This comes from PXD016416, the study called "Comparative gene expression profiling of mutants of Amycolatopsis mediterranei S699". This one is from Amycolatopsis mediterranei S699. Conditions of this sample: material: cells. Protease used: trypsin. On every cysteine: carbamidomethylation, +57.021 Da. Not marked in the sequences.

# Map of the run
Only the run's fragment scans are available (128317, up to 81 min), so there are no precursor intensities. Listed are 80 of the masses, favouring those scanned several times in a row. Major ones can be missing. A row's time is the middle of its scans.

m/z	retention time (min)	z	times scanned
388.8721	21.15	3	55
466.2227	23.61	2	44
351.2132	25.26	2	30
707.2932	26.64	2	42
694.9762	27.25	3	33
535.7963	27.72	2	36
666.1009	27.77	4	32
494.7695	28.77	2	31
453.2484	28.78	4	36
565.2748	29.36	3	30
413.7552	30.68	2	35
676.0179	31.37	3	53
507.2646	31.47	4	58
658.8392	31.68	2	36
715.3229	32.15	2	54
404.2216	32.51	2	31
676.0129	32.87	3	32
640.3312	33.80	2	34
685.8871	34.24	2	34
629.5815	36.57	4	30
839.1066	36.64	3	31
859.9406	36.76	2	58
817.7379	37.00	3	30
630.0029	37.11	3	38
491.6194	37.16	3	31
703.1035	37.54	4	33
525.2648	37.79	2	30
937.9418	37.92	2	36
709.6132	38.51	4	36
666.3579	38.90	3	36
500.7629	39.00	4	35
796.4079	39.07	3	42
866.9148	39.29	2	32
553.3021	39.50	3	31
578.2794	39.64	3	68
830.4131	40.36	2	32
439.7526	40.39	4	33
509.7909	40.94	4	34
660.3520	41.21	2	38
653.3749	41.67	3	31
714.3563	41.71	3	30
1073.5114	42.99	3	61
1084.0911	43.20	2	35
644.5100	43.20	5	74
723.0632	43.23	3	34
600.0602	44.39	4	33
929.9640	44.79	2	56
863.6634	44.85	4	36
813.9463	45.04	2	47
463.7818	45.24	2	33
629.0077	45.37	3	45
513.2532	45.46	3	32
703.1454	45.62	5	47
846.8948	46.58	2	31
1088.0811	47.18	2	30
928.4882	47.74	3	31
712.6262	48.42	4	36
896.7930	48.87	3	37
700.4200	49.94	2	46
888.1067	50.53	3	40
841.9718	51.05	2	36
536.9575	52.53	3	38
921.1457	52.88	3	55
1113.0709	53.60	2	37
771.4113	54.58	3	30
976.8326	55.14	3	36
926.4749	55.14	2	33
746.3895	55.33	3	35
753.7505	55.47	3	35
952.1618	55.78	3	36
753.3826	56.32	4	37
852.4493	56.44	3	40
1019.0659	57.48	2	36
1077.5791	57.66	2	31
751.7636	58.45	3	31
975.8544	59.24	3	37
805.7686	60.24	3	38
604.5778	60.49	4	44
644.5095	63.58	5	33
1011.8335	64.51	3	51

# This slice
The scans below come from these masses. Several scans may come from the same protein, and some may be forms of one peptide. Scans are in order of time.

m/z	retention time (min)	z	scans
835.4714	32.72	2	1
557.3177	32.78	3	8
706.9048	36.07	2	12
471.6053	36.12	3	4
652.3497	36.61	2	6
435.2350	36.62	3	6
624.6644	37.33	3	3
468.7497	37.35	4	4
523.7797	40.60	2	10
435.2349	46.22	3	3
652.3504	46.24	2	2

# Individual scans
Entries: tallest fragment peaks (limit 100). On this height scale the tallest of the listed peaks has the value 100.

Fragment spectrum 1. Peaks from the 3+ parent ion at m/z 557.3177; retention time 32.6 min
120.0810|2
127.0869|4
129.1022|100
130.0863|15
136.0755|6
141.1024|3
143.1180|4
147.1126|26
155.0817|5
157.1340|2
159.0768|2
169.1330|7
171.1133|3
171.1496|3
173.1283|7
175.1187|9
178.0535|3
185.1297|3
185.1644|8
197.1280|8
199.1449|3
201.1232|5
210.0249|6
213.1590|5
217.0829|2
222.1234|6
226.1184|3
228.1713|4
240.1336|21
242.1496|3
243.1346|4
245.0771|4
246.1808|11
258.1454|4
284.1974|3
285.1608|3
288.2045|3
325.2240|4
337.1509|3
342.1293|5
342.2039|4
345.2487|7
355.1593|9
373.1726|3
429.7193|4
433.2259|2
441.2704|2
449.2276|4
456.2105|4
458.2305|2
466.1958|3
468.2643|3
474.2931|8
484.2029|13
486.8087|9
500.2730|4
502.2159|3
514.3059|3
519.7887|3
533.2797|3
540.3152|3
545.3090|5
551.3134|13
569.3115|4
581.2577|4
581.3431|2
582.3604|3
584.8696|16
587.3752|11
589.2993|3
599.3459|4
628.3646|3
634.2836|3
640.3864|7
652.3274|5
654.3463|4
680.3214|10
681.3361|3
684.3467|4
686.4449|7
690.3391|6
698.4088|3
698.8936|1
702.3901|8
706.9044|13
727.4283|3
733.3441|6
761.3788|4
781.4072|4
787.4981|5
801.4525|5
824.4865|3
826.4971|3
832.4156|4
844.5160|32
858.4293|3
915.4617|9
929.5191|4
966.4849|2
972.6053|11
Fragment annotation: y1-H2O 129.1022; y1-NH3 130.0863; y1 147.1126; GT internal 159.0768; PV-CO internal 169.1330; VV-CO internal 171.1496; y3^2 173.1283; VI-CO internal 185.1644; PV internal 197.1280; VV internal 199.1449; TV internal 201.1232; VI internal 213.1590; DE-CO internal 217.0829; y2-H2O 228.1713; b2-H2O 240.1336; IE internal 243.1346; DE internal 245.0771; y2 246.1808; b2 258.1454; PVK internal 325.2240; DEP internal 342.1293; VIE internal 342.2039; y3 345.2487; b3-H2O 355.1593; b3 373.1726; b8-H2O^2 433.2259; VIEV internal 441.2704; y4 474.2931; b4-H2O 484.2029; y9^2 486.8087; b4 502.2159; y14^3 514.3059; b10-H2O^2 533.2797; precursor-H2O^3 551.3134; b5-H2O 581.2577; PVKGTV internal 582.3604; y11^2 584.8696; y5 587.3752; y12-H2O^2 640.3864; b12-H2O^2 654.3463; b6-H2O 680.3214; y6 686.4449; y13^2 706.9044; y7 787.4981; y8-H2O 826.4971; y8 844.5160; b9-H2O 966.4849; y9 972.6053
Leading candidate: EKDEPVKGTVIEVVK
Confidence in the match: 99%
Protein: Small ribosomal subunit protein bS1 (rpsA, A0A9R0UBF5)
Another precursor seems to contribute: VALVVESGDAR/2 at m/z 558.31, with b2 171.1133; y1 175.1187; b3 284.1974; y6 634.2836; b7 698.4088; y7 733.3441; y8 832.4156

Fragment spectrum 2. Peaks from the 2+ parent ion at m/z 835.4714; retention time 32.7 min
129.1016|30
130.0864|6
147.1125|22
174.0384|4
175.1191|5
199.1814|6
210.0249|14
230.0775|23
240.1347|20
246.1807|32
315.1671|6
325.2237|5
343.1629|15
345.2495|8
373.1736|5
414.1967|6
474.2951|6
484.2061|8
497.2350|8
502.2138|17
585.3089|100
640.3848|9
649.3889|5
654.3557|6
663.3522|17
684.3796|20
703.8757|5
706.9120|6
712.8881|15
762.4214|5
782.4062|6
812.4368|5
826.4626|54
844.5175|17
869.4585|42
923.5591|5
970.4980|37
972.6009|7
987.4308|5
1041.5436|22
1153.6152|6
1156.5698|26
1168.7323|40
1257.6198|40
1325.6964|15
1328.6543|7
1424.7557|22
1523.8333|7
The same neutral mass as scan 1, in a different charge state and at about the same time. The peaks in common include scan 1's b4, y1, y2, y3, y4, y8, y9 and y13^2.
Fragment annotation: y1-H2O 129.1016; y1-NH3 130.0864; y1 147.1125; b2-H2O 240.1347; y2 246.1807; PVK internal 325.2237; y3 345.2495; b3 373.1736; y4 474.2951; b4-H2O 484.2061; b4 502.2138; y12-H2O^2 640.3848; y12^2 649.3889; b12-H2O^2 654.3557; b12^2 663.3522; b13-H2O^2 703.8757; y13^2 706.9120; b13^2 712.8881; b14^2 762.4214; precursor-H2O^2 826.4626; y8 844.5175; y9 972.6009; y11 1168.7323; b12 1325.6964; b13 1424.7557; b14 1523.8333
Leading candidate: EKDEPVKGTVIEVVK
Confidence in the match: 99%
Protein: Small ribosomal subunit protein bS1 (rpsA, A0A9R0UBF5)
Another precursor seems to contribute: DGGLATDATGQVPAGQGR/2 at m/z 835.91, with y1 175.1191; b3 230.0775; b4 343.1629; b5 414.1967; y6 585.3089; y7 684.3796; y8 812.4368; y9 869.4585; y11 1041.5436; y12 1156.5698; y13 1257.6198; y14 1328.6543

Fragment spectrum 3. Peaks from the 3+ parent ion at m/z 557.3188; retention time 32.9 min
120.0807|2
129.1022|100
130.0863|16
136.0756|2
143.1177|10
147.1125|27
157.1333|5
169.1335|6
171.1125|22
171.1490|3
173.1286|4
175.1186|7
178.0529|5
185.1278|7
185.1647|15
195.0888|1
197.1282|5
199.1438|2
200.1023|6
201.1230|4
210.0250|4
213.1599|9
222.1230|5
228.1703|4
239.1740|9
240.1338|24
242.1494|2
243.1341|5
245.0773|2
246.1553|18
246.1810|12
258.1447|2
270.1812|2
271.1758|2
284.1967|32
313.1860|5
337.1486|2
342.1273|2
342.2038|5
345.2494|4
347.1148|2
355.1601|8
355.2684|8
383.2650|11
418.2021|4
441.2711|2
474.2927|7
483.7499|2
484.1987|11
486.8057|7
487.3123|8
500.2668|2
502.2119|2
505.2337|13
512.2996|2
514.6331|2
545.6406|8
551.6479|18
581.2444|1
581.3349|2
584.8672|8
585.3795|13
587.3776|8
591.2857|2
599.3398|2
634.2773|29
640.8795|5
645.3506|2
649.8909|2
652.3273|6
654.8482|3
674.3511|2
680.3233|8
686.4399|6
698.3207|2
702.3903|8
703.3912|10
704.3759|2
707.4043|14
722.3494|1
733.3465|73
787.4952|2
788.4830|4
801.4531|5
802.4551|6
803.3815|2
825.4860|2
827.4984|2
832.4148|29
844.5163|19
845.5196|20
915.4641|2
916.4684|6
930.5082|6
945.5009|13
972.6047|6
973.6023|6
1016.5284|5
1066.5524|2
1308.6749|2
The same precursor as scan 1 and at about the same time. Shared peaks include that scan's y4, y5, y6, y7, y8, y9, y9^2 and y11^2.
Fragment annotation: y1-H2O 129.1022; y1-NH3 130.0863; y1 147.1125; y3^2 173.1286; y2-H2O 228.1703; b2-H2O 240.1338; y2 246.1810; b2 258.1447; DEP internal 342.1273; VIE internal 342.2038; y3 345.2494; b3-H2O 355.1601; VIEV internal 441.2711; y4 474.2927; b9-H2O^2 483.7499; b4-H2O 484.1987; y9^2 486.8057; b4 502.2119; precursor-NH3^3 551.6479; y11^2 584.8672; y5 587.3776; y12-NH3^2 640.8795; b6-H2O 680.3233; y6 686.4399; b13-NH3^2 704.3759; y7 787.4952; y8-NH3 827.4984; y8 844.5163; y8 iso1 845.5196; y9 972.6047; y9 iso1 973.6023; b10-NH3 1066.5524; b12-NH3 1308.6749
Leading candidate: EKDEPVKGTVIEVVK
Confidence in the match: 99%
Protein: Small ribosomal subunit protein bS1 (rpsA, A0A9R0UBF5)
Another precursor seems to contribute: VALVVESGDAR/2 at m/z 558.31, with b2 171.1125; y1 175.1186; y2 246.1553; b3 284.1967; b4 383.2650; y4 418.2021; y5 505.2337; y6 634.2773; y7 733.3465; y8 832.4148; y9 945.5009

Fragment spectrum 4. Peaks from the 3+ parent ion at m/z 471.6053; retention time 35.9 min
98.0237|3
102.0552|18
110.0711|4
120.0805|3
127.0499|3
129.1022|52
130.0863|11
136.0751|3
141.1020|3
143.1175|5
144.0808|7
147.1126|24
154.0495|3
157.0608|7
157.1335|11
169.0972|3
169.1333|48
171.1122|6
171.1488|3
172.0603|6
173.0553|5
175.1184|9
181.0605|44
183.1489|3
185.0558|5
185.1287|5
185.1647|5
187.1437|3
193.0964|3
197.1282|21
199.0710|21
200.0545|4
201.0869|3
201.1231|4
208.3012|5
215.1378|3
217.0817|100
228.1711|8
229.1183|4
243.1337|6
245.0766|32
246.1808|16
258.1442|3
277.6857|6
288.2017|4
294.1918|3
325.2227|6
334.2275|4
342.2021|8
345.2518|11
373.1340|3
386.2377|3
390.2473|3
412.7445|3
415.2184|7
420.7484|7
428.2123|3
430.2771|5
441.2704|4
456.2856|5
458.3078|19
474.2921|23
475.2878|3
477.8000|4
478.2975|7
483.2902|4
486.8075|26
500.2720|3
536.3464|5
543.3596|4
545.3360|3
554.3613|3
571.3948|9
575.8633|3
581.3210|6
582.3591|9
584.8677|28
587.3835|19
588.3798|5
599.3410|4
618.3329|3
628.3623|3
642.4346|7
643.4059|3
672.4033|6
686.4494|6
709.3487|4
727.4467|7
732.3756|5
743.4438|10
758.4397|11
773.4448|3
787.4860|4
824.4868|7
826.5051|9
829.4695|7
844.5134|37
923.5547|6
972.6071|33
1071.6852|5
Against scan 2, this peptide measures about 257.13 Da lighter. The peaks in common include scan 2's y1, y2, y3, y4, y8 and y9. Moved by the same mass: that scan's b4 to 245.0766 (b2 here).
Fragment annotation: Imm-E 102.0552; y1-H2O 129.1022; y1-NH3 130.0863; y1 147.1126; PV-CO internal 169.1333; PV internal 197.1282; TV internal 201.1231; IE-CO internal 215.1378; a2 217.0817; y2-H2O 228.1711; EV internal 229.1183; IE internal 243.1337; b2 245.0766; y2 246.1808; GTV internal 258.1442; y5^2 294.1918; PVK internal 325.2227; VIE internal 342.2021; y3 345.2518; VKGT internal 386.2377; y11^3 390.2473; VIEV internal 441.2704; y4-H2O 456.2856; y4 474.2921; y9-H2O^2 477.8000; y9-NH3^2 478.2975; PVKGT internal 483.2902; y9^2 486.8075; y10^2 536.3464; y11-H2O^2 575.8633; PVKGTV internal 582.3591; y11^2 584.8677; y6 686.4494; b7-H2O 709.3487; y7 787.4860; y8-H2O 826.5051; y8 844.5134; y9 972.6071; y10 1071.6852
Leading candidate: DEPVKGTVIEVVK
Confidence in the match: 99%
Protein: Small ribosomal subunit protein bS1 (rpsA, A0A9R0UBF5)
Another precursor seems to contribute: TPAELAALR/2 at m/z 471.27, with y1 175.1184; y2 288.2017; y4 430.2771; y5 543.3596; y6 672.4033; y7 743.4438

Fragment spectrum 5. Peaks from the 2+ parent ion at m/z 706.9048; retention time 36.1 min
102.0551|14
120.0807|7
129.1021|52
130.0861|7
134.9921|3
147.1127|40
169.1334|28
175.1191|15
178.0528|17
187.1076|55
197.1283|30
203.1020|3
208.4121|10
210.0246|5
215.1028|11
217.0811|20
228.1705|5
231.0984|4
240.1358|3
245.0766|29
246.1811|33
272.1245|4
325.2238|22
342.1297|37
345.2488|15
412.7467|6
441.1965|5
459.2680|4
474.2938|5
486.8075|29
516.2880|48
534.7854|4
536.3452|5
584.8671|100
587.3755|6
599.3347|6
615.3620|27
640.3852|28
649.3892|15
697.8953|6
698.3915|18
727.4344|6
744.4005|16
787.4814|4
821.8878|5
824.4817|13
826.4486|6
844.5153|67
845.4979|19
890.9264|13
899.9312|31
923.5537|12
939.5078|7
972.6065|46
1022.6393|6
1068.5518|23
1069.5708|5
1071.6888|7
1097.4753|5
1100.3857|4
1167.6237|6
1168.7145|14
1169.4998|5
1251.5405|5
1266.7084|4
Same neutral mass as scan 4, at another charge and at about the same time. Recurring here: that scan's y4, y7, y8, y9, y9^2, y10, y10^2 and y11^2.
Fragment annotation: Imm-E 102.0551; y1-H2O 129.1021; y1-NH3 130.0861; y1 147.1127; PV-CO internal 169.1334; PV internal 197.1283; a2 217.0811; y2-H2O 228.1705; b2 245.0766; y2 246.1811; PVK internal 325.2238; b3 342.1297; y3 345.2488; b4 441.1965; y4 474.2938; y9^2 486.8075; b10^2 534.7854; y10^2 536.3452; y11^2 584.8671; y5 587.3755; y12-H2O^2 640.3852; y12^2 649.3892; precursor-H2O^2 697.8953; precursor-NH3^2 698.3915; y7 787.4814; y8 844.5153; b9 939.5078; y9 972.6065; b10 1068.5518; y10 1071.6888; b11 1167.6237; y11 1168.7145; b12 1266.7084
Leading candidate: DEPVKGTVIEVVK
Confidence in the match: 99%
Protein: Small ribosomal subunit protein bS1 (rpsA, A0A9R0UBF5)

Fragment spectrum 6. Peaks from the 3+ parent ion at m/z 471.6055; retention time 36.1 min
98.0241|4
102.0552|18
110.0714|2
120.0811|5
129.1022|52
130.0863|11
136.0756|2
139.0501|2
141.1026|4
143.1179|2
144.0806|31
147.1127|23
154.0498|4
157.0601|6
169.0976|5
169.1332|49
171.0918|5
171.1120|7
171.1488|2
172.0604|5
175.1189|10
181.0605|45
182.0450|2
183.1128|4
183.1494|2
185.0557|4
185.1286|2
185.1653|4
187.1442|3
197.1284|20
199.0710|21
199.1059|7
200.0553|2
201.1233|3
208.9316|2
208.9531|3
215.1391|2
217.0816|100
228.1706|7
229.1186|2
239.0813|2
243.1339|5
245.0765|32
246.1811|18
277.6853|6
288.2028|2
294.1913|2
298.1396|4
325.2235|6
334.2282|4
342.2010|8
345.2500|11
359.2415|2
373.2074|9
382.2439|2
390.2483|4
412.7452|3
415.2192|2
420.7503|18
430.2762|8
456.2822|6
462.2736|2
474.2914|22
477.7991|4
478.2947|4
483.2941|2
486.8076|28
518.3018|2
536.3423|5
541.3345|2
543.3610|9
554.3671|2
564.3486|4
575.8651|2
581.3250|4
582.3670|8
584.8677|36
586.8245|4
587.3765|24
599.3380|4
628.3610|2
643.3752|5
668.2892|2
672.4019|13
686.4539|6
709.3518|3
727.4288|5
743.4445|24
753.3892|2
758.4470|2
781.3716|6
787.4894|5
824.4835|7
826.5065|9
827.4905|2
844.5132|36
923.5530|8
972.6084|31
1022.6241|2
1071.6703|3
The same neutral mass as scan 5, in a different charge state and at about the same time. Shared peaks include scan 5's y5, y7, y8, y9, y9^2, y10, y10^2 and y11^2.
Fragment annotation: Imm-E 102.0552; y1-H2O 129.1022; y1-NH3 130.0863; y1 147.1127; PV-CO internal 169.1332; TV-H2O internal 183.1128; PV internal 197.1284; TV internal 201.1233; IE-CO internal 215.1391; a2 217.0816; y2-H2O 228.1706; EV internal 229.1186; IE internal 243.1339; b2 245.0765; y2 246.1811; y5^2 294.1913; PVK internal 325.2235; VIE internal 342.2010; y3 345.2500; PVKG internal 382.2439; y11^3 390.2483; y4-H2O 456.2822; y4 474.2914; y9-H2O^2 477.7991; y9-NH3^2 478.2947; PVKGT internal 483.2941; y9^2 486.8076; y10^2 536.3423; y11-H2O^2 575.8651; y11^2 584.8677; y5 587.3765; b7-H2O 709.3518; y7 787.4894; y8-H2O 826.5065; y8-NH3 827.4905; y8 844.5132; y9 972.6084; y10 1071.6703
Leading candidate: DEPVKGTVIEVVK
Confidence in the match: 99%
Protein: Small ribosomal subunit protein bS1 (rpsA, A0A9R0UBF5)
Another precursor seems to contribute: TPAELAALR/2 at m/z 471.27, with y1 175.1189; b2 199.1059; y2 288.2028; y3 359.2415; y4 430.2762; y5 543.3610; y6 672.4019; y7 743.4445

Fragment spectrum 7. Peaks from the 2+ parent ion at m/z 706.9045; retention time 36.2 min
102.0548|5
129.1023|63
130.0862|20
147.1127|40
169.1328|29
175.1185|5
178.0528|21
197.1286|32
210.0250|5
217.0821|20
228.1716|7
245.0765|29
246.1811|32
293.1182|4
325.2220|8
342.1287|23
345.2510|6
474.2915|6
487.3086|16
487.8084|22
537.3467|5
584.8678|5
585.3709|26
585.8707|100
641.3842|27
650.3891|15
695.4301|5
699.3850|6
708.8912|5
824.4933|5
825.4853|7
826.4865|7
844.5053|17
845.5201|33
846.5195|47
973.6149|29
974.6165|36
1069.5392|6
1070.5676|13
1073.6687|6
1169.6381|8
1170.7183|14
The same neutral mass as scan 6, at another charge and at about the same time. Recurring here: scan 6's b2, y1, y2, y3, y4, y8 and y11^2.
Fragment annotation: Imm-E 102.0548; y1-H2O 129.1023; y1-NH3 130.0862; y1 147.1127; a2 217.0821; y2-H2O 228.1716; b2 245.0765; y2 246.1811; PVK internal 325.2220; b3 342.1287; y3 345.2510; y4 474.2915; y11^2 584.8678; y8 844.5053
Leading candidate: DEPVKGTVIEVVK
Confidence in the match: 99%
Protein: Small ribosomal subunit protein bS1 (rpsA, A0A9R0UBF5)

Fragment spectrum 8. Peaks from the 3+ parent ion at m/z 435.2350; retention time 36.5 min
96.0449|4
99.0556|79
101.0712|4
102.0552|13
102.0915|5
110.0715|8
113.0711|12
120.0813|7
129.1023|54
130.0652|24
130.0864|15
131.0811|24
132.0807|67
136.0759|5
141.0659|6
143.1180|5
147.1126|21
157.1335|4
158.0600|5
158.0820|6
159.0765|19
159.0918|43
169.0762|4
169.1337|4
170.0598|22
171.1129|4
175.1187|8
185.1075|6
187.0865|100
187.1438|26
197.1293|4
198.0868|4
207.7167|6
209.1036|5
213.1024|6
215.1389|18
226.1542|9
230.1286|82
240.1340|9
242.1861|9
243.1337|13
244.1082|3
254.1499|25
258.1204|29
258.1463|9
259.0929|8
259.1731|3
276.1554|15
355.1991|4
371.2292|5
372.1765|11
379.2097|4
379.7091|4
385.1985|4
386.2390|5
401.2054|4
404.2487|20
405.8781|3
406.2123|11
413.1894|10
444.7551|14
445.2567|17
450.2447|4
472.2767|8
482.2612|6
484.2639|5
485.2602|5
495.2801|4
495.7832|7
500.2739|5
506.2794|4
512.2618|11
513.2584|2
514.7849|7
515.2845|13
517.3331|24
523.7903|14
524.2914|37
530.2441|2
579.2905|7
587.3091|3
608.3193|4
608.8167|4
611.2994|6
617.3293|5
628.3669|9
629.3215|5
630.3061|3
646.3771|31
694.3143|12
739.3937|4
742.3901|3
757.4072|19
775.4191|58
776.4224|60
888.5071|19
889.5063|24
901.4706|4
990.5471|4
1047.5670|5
Fragment annotation: Imm-E 102.0552; y1-H2O 129.1023; y1-NH3 130.0864; y1 147.1126; Imm-W 159.0918; a2 230.1286; b2 258.1204; y2-H2O 258.1463; y4^2 259.1731; y2 276.1554; ELK internal 371.2292; IEE internal 372.1765; y6-H2O^2 379.2097; y3-H2O 386.2390; GTIE internal 401.2054; y3 404.2487; y7^2 444.7551; IEEL internal 485.2602; y8^2 495.2801; EELK internal 500.2739; y9-H2O^2 514.7849; y4 517.3331; y9^2 523.7903; b10^2 579.2905; y10-NH3^2 608.3193; y10-NH3^2 iso1 608.8167; y5-H2O 628.3669; y5 646.3771; y6-H2O 757.4072; y6 775.4191; y7 888.5071
Leading candidate: AWGTIEELKEK
Confidence in the match: 99%
Protein: Small ribosomal subunit protein bS1 (rpsA, A0A9R0UBF5)

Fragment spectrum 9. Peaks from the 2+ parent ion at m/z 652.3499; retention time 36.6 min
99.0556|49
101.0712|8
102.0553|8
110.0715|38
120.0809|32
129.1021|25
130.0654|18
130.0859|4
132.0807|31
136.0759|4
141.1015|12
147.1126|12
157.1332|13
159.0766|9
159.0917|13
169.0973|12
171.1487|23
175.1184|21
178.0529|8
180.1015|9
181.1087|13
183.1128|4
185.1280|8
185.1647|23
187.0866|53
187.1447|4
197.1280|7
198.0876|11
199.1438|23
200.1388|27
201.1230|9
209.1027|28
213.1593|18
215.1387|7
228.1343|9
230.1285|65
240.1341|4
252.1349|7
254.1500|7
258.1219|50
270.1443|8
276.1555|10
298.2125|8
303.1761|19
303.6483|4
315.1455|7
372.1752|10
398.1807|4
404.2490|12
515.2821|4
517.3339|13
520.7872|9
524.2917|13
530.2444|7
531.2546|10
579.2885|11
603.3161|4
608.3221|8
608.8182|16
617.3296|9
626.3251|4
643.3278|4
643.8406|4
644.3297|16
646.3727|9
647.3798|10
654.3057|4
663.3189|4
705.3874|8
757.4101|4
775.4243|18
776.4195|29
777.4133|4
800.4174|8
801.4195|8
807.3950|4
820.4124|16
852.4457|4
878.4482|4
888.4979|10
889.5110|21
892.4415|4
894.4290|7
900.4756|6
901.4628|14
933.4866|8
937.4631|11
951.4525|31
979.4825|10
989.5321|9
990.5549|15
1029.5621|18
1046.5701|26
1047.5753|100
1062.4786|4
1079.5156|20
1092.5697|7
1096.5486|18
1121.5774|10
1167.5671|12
The same neutral mass as scan 8, at another charge and at about the same time. Shared peaks include that scan's b10^2, y1, y2, y3, y4, y5, y6 and y7.
Fragment annotation: Imm-E 102.0553; y1-H2O 129.1021; y1-NH3 130.0859; y1 147.1126; Imm-W 159.0917; a2 230.1285; b2 258.1219; y2 276.1555; b3 315.1455; IEE internal 372.1752; b4-H2O 398.1807; y3 404.2490; y9-NH3^2 515.2821; y4 517.3339; b10^2 579.2885; y10-NH3^2 608.3221; precursor-NH3^2 643.8406; y5 646.3727; y6-H2O 757.4101; y6 775.4243; y7 888.4979; y8 989.5321; y9-NH3 1029.5621; y9 1046.5701
Leading candidate: AWGTIEELKEK
Confidence in the match: 99%
Protein: Small ribosomal subunit protein bS1 (rpsA, A0A9R0UBF5)

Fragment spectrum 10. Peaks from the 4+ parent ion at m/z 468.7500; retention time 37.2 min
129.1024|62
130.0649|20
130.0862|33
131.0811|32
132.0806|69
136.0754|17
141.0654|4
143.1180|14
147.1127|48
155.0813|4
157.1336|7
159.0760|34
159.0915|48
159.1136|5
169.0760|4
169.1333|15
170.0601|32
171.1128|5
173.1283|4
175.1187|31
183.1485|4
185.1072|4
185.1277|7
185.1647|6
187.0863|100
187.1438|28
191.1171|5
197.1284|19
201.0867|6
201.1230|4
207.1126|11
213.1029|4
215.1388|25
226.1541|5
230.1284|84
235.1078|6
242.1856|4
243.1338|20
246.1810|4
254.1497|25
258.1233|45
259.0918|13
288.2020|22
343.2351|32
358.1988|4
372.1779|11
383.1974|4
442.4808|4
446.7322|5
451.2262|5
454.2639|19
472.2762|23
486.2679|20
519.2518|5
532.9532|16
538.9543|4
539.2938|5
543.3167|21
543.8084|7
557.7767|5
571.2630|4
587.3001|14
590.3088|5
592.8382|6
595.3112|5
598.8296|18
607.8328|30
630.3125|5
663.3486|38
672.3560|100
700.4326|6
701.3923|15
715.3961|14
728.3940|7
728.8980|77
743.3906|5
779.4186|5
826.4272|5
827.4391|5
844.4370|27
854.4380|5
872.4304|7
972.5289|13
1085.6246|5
Relative to scan 9, this peptide measures about 568.29 Da heavier. Shared peaks include scan 9's b2 and y1. Moved by the same mass: scan 9's y2 to 844.4370 (y7 here), y3 to 972.5289 (y8 here), y4 to 1085.6246 (y9 here).
Fragment annotation: y1-H2O 129.1024; y1-NH3 130.0862; GT-CO internal 131.0811; GT-H2O internal 141.0654; y1 147.1127; GT internal 159.0760; Imm-W 159.0915; PV-CO internal 169.1333; TI-CO internal 187.1438; PV internal 197.1284; TI internal 215.1388; a2 230.1284; LK internal 242.1856; IE internal 243.1338; y2 246.1810; b2 258.1233; EE internal 259.0918; y3 343.2351; y6^2 358.1988; IEE internal 372.1779; y4-H2O 454.2639; y4 472.2762; y12^3 486.2679; y14^3 538.9543; y14^3 iso1 539.2938; y9^2 543.3167; y5 587.3001; y10-H2O^2 598.8296; y10^2 607.8328; y11-H2O^2 663.3486; y11^2 672.3560; y6 715.3961; y12^2 728.8980; y13^2 779.4186; y7-H2O 826.4272; y7 844.4370; b15-H2O^2 854.4380; y8 972.5289; y9 1085.6246
Leading candidate: AWGTIEELKEKDEPVK
Confidence in the match: 99%
Protein: Small ribosomal subunit protein bS1 (rpsA, A0A9R0UBF5)

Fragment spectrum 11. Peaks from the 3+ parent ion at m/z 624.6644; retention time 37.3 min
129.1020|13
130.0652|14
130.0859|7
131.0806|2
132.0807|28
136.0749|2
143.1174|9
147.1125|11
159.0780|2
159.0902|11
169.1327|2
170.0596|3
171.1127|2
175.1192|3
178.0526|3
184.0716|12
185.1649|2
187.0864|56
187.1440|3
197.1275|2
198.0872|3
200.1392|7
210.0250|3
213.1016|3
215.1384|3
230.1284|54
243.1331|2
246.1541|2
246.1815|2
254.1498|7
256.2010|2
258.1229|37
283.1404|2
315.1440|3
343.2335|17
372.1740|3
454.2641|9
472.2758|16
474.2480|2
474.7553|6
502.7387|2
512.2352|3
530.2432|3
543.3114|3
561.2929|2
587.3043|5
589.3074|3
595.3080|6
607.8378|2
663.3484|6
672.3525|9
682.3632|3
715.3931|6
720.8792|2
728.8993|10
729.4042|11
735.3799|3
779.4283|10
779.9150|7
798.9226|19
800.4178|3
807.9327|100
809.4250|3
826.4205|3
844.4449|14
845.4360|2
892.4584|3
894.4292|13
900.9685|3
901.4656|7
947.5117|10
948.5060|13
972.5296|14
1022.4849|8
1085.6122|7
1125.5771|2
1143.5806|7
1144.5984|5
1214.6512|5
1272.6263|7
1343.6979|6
Same neutral mass as scan 10, in a different charge state and at about the same time. Shared peaks include scan 10's y7, y8, y9, y9^2, y10^2, y11^2, y12^2 and y13^2.
Fragment annotation: y1-H2O 129.1020; y1-NH3 130.0859; y1 147.1125; Imm-W 159.0902; PV-CO internal 169.1327; TI-CO internal 187.1440; PV internal 197.1275; TI internal 215.1384; a2 230.1284; IE internal 243.1331; y2 246.1815; b2 258.1229; b3 315.1440; y3 343.2335; IEE internal 372.1740; y4-H2O 454.2641; y4 472.2758; y9^2 543.3114; y5 587.3043; y10^2 607.8378; y11-H2O^2 663.3484; y11^2 672.3525; y6 715.3931; y12^2 728.8993; y12^2 iso1 729.4042; y13^2 779.4283; y14-H2O^2 798.9226; y14^2 807.9327; y7-H2O 826.4205; y7 844.4449; y15-NH3^2 892.4584; y15^2 900.9685; y8 972.5296; y9 1085.6122; y10 1214.6512; y11 1343.6979
Leading candidate: AWGTIEELKEKDEPVK
Confidence in the match: 99%
Protein: Small ribosomal subunit protein bS1 (rpsA, A0A9R0UBF5)

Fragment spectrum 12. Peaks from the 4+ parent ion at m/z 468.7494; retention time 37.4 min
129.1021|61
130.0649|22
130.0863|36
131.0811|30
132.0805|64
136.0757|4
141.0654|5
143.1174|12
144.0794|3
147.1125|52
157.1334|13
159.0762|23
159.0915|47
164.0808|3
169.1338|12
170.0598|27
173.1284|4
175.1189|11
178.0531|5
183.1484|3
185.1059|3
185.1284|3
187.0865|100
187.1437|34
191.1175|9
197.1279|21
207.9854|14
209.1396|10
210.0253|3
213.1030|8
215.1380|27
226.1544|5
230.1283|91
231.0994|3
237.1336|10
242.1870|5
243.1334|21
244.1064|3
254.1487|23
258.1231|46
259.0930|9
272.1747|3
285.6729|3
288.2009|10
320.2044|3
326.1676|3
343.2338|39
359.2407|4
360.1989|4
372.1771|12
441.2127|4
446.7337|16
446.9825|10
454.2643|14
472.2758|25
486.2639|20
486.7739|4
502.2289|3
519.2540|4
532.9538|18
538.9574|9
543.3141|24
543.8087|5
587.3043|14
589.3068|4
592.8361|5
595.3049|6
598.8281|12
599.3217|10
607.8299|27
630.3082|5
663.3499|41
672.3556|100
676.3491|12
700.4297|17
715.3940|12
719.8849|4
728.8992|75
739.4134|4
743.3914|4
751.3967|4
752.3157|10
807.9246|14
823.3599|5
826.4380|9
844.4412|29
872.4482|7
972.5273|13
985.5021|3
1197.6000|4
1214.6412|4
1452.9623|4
The same precursor as scan 10 and at about the same time. The peaks in common include scan 10's y7, y8, y9^2, y10^2, y11^2, y12^2, y12^3 and y14^3.
Fragment annotation: y1-H2O 129.1021; y1-NH3 130.0863; GT-CO internal 131.0811; GT-H2O internal 141.0654; y1 147.1125; GT internal 159.0762; Imm-W 159.0915; PV-CO internal 169.1338; TI-CO internal 187.1437; PV internal 197.1279; TI internal 215.1380; a2 230.1283; EE-CO internal 231.0994; LK internal 242.1870; IE internal 243.1334; WG internal 244.1064; b2 258.1231; EE internal 259.0930; EPV internal 326.1676; y3 343.2338; IEE internal 372.1771; y4-H2O 454.2643; y4 472.2758; y12^3 486.2639; y8^2 486.7739; y14^3 538.9574; y9^2 543.3141; y5 587.3043; y10-H2O^2 598.8281; y10-NH3^2 599.3217; y10^2 607.8299; y11-H2O^2 663.3499; y11^2 672.3556; y6 715.3940; y12-H2O^2 719.8849; y12^2 728.8992; y14^2 807.9246; y7-H2O 826.4380; y7 844.4412; y8 972.5273; y10 1214.6412
Leading candidate: AWGTIEELKEKDEPVK
Confidence in the match: 99%
Protein: Small ribosomal subunit protein bS1 (rpsA, A0A9R0UBF5)

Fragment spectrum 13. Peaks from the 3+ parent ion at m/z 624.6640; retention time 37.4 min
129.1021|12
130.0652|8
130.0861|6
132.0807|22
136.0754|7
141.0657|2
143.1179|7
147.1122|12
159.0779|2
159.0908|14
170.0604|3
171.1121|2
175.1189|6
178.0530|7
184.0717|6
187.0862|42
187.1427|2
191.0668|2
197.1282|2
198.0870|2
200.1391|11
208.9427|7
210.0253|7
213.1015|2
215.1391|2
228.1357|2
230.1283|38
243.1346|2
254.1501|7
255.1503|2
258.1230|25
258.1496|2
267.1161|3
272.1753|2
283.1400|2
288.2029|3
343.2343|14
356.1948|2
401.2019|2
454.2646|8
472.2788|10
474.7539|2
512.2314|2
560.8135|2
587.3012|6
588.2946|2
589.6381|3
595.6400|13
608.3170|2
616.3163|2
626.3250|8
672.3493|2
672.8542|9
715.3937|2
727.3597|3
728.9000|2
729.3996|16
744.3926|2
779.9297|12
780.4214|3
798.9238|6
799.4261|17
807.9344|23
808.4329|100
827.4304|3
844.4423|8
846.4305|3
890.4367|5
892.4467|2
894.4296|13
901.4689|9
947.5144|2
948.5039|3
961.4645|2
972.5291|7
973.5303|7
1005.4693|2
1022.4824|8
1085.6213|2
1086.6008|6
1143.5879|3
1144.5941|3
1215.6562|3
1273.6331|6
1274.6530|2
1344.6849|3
Same neutral mass as scan 10, in a different charge state and at about the same time. The peaks in common include scan 10's y4, y5, y6, y7, y8, y9, y11^2 and y12^2.
Fragment annotation: y1-H2O 129.1021; y1-NH3 130.0861; y1 147.1122; Imm-W 159.0908; a2 230.1283; b2 258.1230; y3 343.2343; GTIE internal 401.2019; y4-H2O 454.2646; y4 472.2788; y5 587.3012; y11^2 672.3493; y6 715.3937; y12^2 728.9000; y14-H2O^2 798.9238; y14-NH3^2 799.4261; y14^2 807.9344; y7-NH3 827.4304; y7 844.4423; y15-NH3^2 892.4467; y8 972.5291; y8 iso1 973.5303; y9 1085.6213
Leading candidate: AWGTIEELKEKDEPVK
Confidence in the match: 98%
Protein: Small ribosomal subunit protein bS1 (rpsA, A0A9R0UBF5)

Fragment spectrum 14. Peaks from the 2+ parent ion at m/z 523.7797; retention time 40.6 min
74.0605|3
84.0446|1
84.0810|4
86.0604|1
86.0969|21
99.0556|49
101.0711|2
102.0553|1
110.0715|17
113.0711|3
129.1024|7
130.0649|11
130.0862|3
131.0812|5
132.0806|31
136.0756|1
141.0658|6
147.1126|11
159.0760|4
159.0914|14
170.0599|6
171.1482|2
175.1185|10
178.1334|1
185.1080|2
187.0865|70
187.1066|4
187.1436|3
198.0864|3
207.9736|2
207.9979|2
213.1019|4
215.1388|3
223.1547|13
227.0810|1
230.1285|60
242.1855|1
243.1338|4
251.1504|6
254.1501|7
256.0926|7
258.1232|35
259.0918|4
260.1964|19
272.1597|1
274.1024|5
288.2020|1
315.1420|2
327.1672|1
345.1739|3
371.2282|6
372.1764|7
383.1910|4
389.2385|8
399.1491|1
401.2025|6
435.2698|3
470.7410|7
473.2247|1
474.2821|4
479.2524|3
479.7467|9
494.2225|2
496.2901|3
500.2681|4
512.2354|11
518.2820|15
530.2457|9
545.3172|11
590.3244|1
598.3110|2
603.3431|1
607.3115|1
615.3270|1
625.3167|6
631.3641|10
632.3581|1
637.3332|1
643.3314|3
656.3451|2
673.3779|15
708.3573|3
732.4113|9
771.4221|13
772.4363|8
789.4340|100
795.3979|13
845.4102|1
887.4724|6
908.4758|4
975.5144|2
Compared with scan 8, this peptide measures about 257.14 Da lighter. Recurring here: scan 8's b2 and y1. Moved by the same mass: that scan's y4 to 260.1964 (y2 here), y5 to 389.2385 (y3 here), y6 to 518.2820 (y4 here), y7 to 631.3641 (y5 here).
Fragment annotation: Imm-T 74.0605; Imm-E-H2O 84.0446; Imm-K-NH3 84.0810; Imm-L/I 86.0969; Imm-E 102.0553; y1-H2O 129.1024; y1-NH3 130.0862; y1 147.1126; Imm-W 159.0914; TI-CO internal 187.1436; TI internal 215.1388; a2 230.1285; y2-H2O 242.1855; IE internal 243.1338; GTI-H2O internal 254.1501; b2 258.1232; EE internal 259.0918; y2 260.1964; GTI internal 272.1597; b3 315.1420; y3-H2O 371.2282; IEE internal 372.1764; y3 389.2385; GTIE internal 401.2025; TIEE internal 473.2247; y8-H2O^2 479.2524; y8-NH3^2 479.7467; y4-H2O 500.2681; y4 518.2820; y5 631.3641; y6 732.4113; y7-H2O 771.4221; y7 789.4340; y8 975.5144
Leading candidate: AWGTIEELK
Confidence in the match: 99%
Protein: Small ribosomal subunit protein bS1 (rpsA, A0A9R0UBF5)
Another precursor seems to contribute: GTDVQAWIR/2 at m/z 523.27, with b2 159.0760; y1 175.1185; b3 274.1024; y2 288.2020; y3 474.2821; y4 545.3172; y5 673.3779; y7 887.4724

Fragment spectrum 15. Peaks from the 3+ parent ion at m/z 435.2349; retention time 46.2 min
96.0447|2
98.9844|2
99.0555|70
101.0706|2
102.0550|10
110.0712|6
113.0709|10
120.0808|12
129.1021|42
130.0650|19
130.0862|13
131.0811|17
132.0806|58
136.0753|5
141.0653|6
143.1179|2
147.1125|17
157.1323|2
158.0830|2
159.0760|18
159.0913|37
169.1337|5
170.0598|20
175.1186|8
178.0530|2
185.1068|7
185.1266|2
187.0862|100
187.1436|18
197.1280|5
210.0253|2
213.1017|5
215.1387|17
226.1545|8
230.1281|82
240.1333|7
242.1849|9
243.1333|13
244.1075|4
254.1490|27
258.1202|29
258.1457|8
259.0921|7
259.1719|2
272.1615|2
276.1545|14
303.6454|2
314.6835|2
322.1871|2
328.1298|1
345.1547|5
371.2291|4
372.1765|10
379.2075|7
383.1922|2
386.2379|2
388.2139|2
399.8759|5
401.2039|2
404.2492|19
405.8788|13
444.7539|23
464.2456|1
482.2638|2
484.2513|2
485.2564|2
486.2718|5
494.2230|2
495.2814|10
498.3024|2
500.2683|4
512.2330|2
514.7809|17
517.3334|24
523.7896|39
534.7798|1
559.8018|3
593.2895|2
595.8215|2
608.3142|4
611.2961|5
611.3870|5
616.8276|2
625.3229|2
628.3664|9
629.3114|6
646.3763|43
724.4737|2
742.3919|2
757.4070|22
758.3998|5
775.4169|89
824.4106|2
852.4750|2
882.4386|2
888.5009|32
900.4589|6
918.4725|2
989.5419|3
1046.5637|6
Same precursor as scan 8, but 10 min later. Shared peaks include scan 8's y4, y4^2, y5, y6, y7, y7^2, y8^2 and y9^2.
Fragment annotation: Imm-E 102.0550; y1-H2O 129.1021; y1-NH3 130.0862; GT-CO internal 131.0811; GT-H2O internal 141.0653; y1 147.1125; GT internal 159.0760; Imm-W 159.0913; TI-CO internal 187.1436; TI-H2O internal 197.1280; TI internal 215.1387; a2 230.1281; LK internal 242.1849; IE internal 243.1333; WG internal 244.1075; GTI-H2O internal 254.1490; b2 258.1202; y2-H2O 258.1457; EE internal 259.0921; y4^2 259.1719; GTI internal 272.1615; y2 276.1545; y5-H2O^2 314.6835; WGT internal 345.1547; ELK internal 371.2291; IEE internal 372.1765; y6-H2O^2 379.2075; y3-H2O 386.2379; y6^2 388.2139; GTIE internal 401.2039; y3 404.2492; y7^2 444.7539; IEEL internal 485.2564; y8-H2O^2 486.2718; y8^2 495.2814; EELK internal 500.2683; y4 517.3334; y9^2 523.7896; y10-NH3^2 608.3142; y10^2 616.8276; y5-H2O 628.3664; y5 646.3763; y6-H2O 757.4070; y6 775.4169; b8-H2O 882.4386; y7 888.5009; y8 989.5419; y9 1046.5637
Leading candidate: AWGTIEELKEK
Confidence in the match: 99%
Protein: Small ribosomal subunit protein bS1 (rpsA, A0A9R0UBF5)

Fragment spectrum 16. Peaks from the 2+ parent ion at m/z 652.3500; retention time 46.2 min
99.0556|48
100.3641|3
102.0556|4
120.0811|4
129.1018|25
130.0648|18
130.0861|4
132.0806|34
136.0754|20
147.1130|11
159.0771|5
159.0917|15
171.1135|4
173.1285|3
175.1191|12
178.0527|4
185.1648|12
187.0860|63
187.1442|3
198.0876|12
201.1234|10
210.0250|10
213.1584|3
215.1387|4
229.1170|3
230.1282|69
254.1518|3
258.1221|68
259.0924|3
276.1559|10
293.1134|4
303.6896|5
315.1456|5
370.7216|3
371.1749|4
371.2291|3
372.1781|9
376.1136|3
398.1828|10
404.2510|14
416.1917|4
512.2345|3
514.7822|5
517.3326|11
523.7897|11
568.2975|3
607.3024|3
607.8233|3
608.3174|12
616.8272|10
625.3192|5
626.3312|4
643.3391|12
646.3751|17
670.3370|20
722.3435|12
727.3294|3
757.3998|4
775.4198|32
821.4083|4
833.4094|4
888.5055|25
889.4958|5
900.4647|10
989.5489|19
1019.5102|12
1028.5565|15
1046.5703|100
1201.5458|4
Same precursor as scan 9, but 10 min later. The peaks in common include scan 9's y2, y3, y4, y5, y6, y7, y8 and y9.
Fragment annotation: Imm-E 102.0556; y1-H2O 129.1018; y1-NH3 130.0861; y1 147.1130; GT internal 159.0771; Imm-W 159.0917; TI-CO internal 187.1442; TI internal 215.1387; a2 230.1282; b2 258.1221; EE internal 259.0924; y2 276.1559; b3 315.1456; ELK internal 371.2291; IEE internal 372.1781; b4-H2O 398.1828; y3 404.2510; b4 416.1917; b9^2 514.7822; y4 517.3326; y9^2 523.7897; y10-H2O^2 607.8233; y10-NH3^2 608.3174; y10^2 616.8272; precursor-H2O^2 643.3391; y5 646.3751; y6-H2O 757.3998; y6 775.4198; y7 888.5055; y8 989.5489; y9 1046.5703
Leading candidate: AWGTIEELKEK
Confidence in the match: 99%
Protein: Small ribosomal subunit protein bS1 (rpsA, A0A9R0UBF5)

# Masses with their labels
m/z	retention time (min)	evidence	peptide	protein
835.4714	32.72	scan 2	EKDEPVKGTVIEVVK	rpsA
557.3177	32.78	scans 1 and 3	EKDEPVKGTVIEVVK	rpsA
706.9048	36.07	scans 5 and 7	DEPVKGTVIEVVK	rpsA
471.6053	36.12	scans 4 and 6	DEPVKGTVIEVVK	rpsA
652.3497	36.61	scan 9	AWGTIEELKEK	rpsA
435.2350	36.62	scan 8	AWGTIEELKEK	rpsA
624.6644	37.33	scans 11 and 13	AWGTIEELKEKDEPVK	rpsA
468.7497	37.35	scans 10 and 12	AWGTIEELKEKDEPVK	rpsA
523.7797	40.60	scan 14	AWGTIEELK	rpsA
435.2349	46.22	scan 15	AWGTIEELKEK	rpsA
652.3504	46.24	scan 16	AWGTIEELKEK	rpsA

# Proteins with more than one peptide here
- Scans 1, 2, 3, 4, 5, 6, 7, 8, 9, 10, 11, 12, 13, 14, 15 and 16: 5 peptides of Small ribosomal subunit protein bS1 (rpsA, A0A9R0UBF5). These scans cover residues 119-142 of its 499 residues.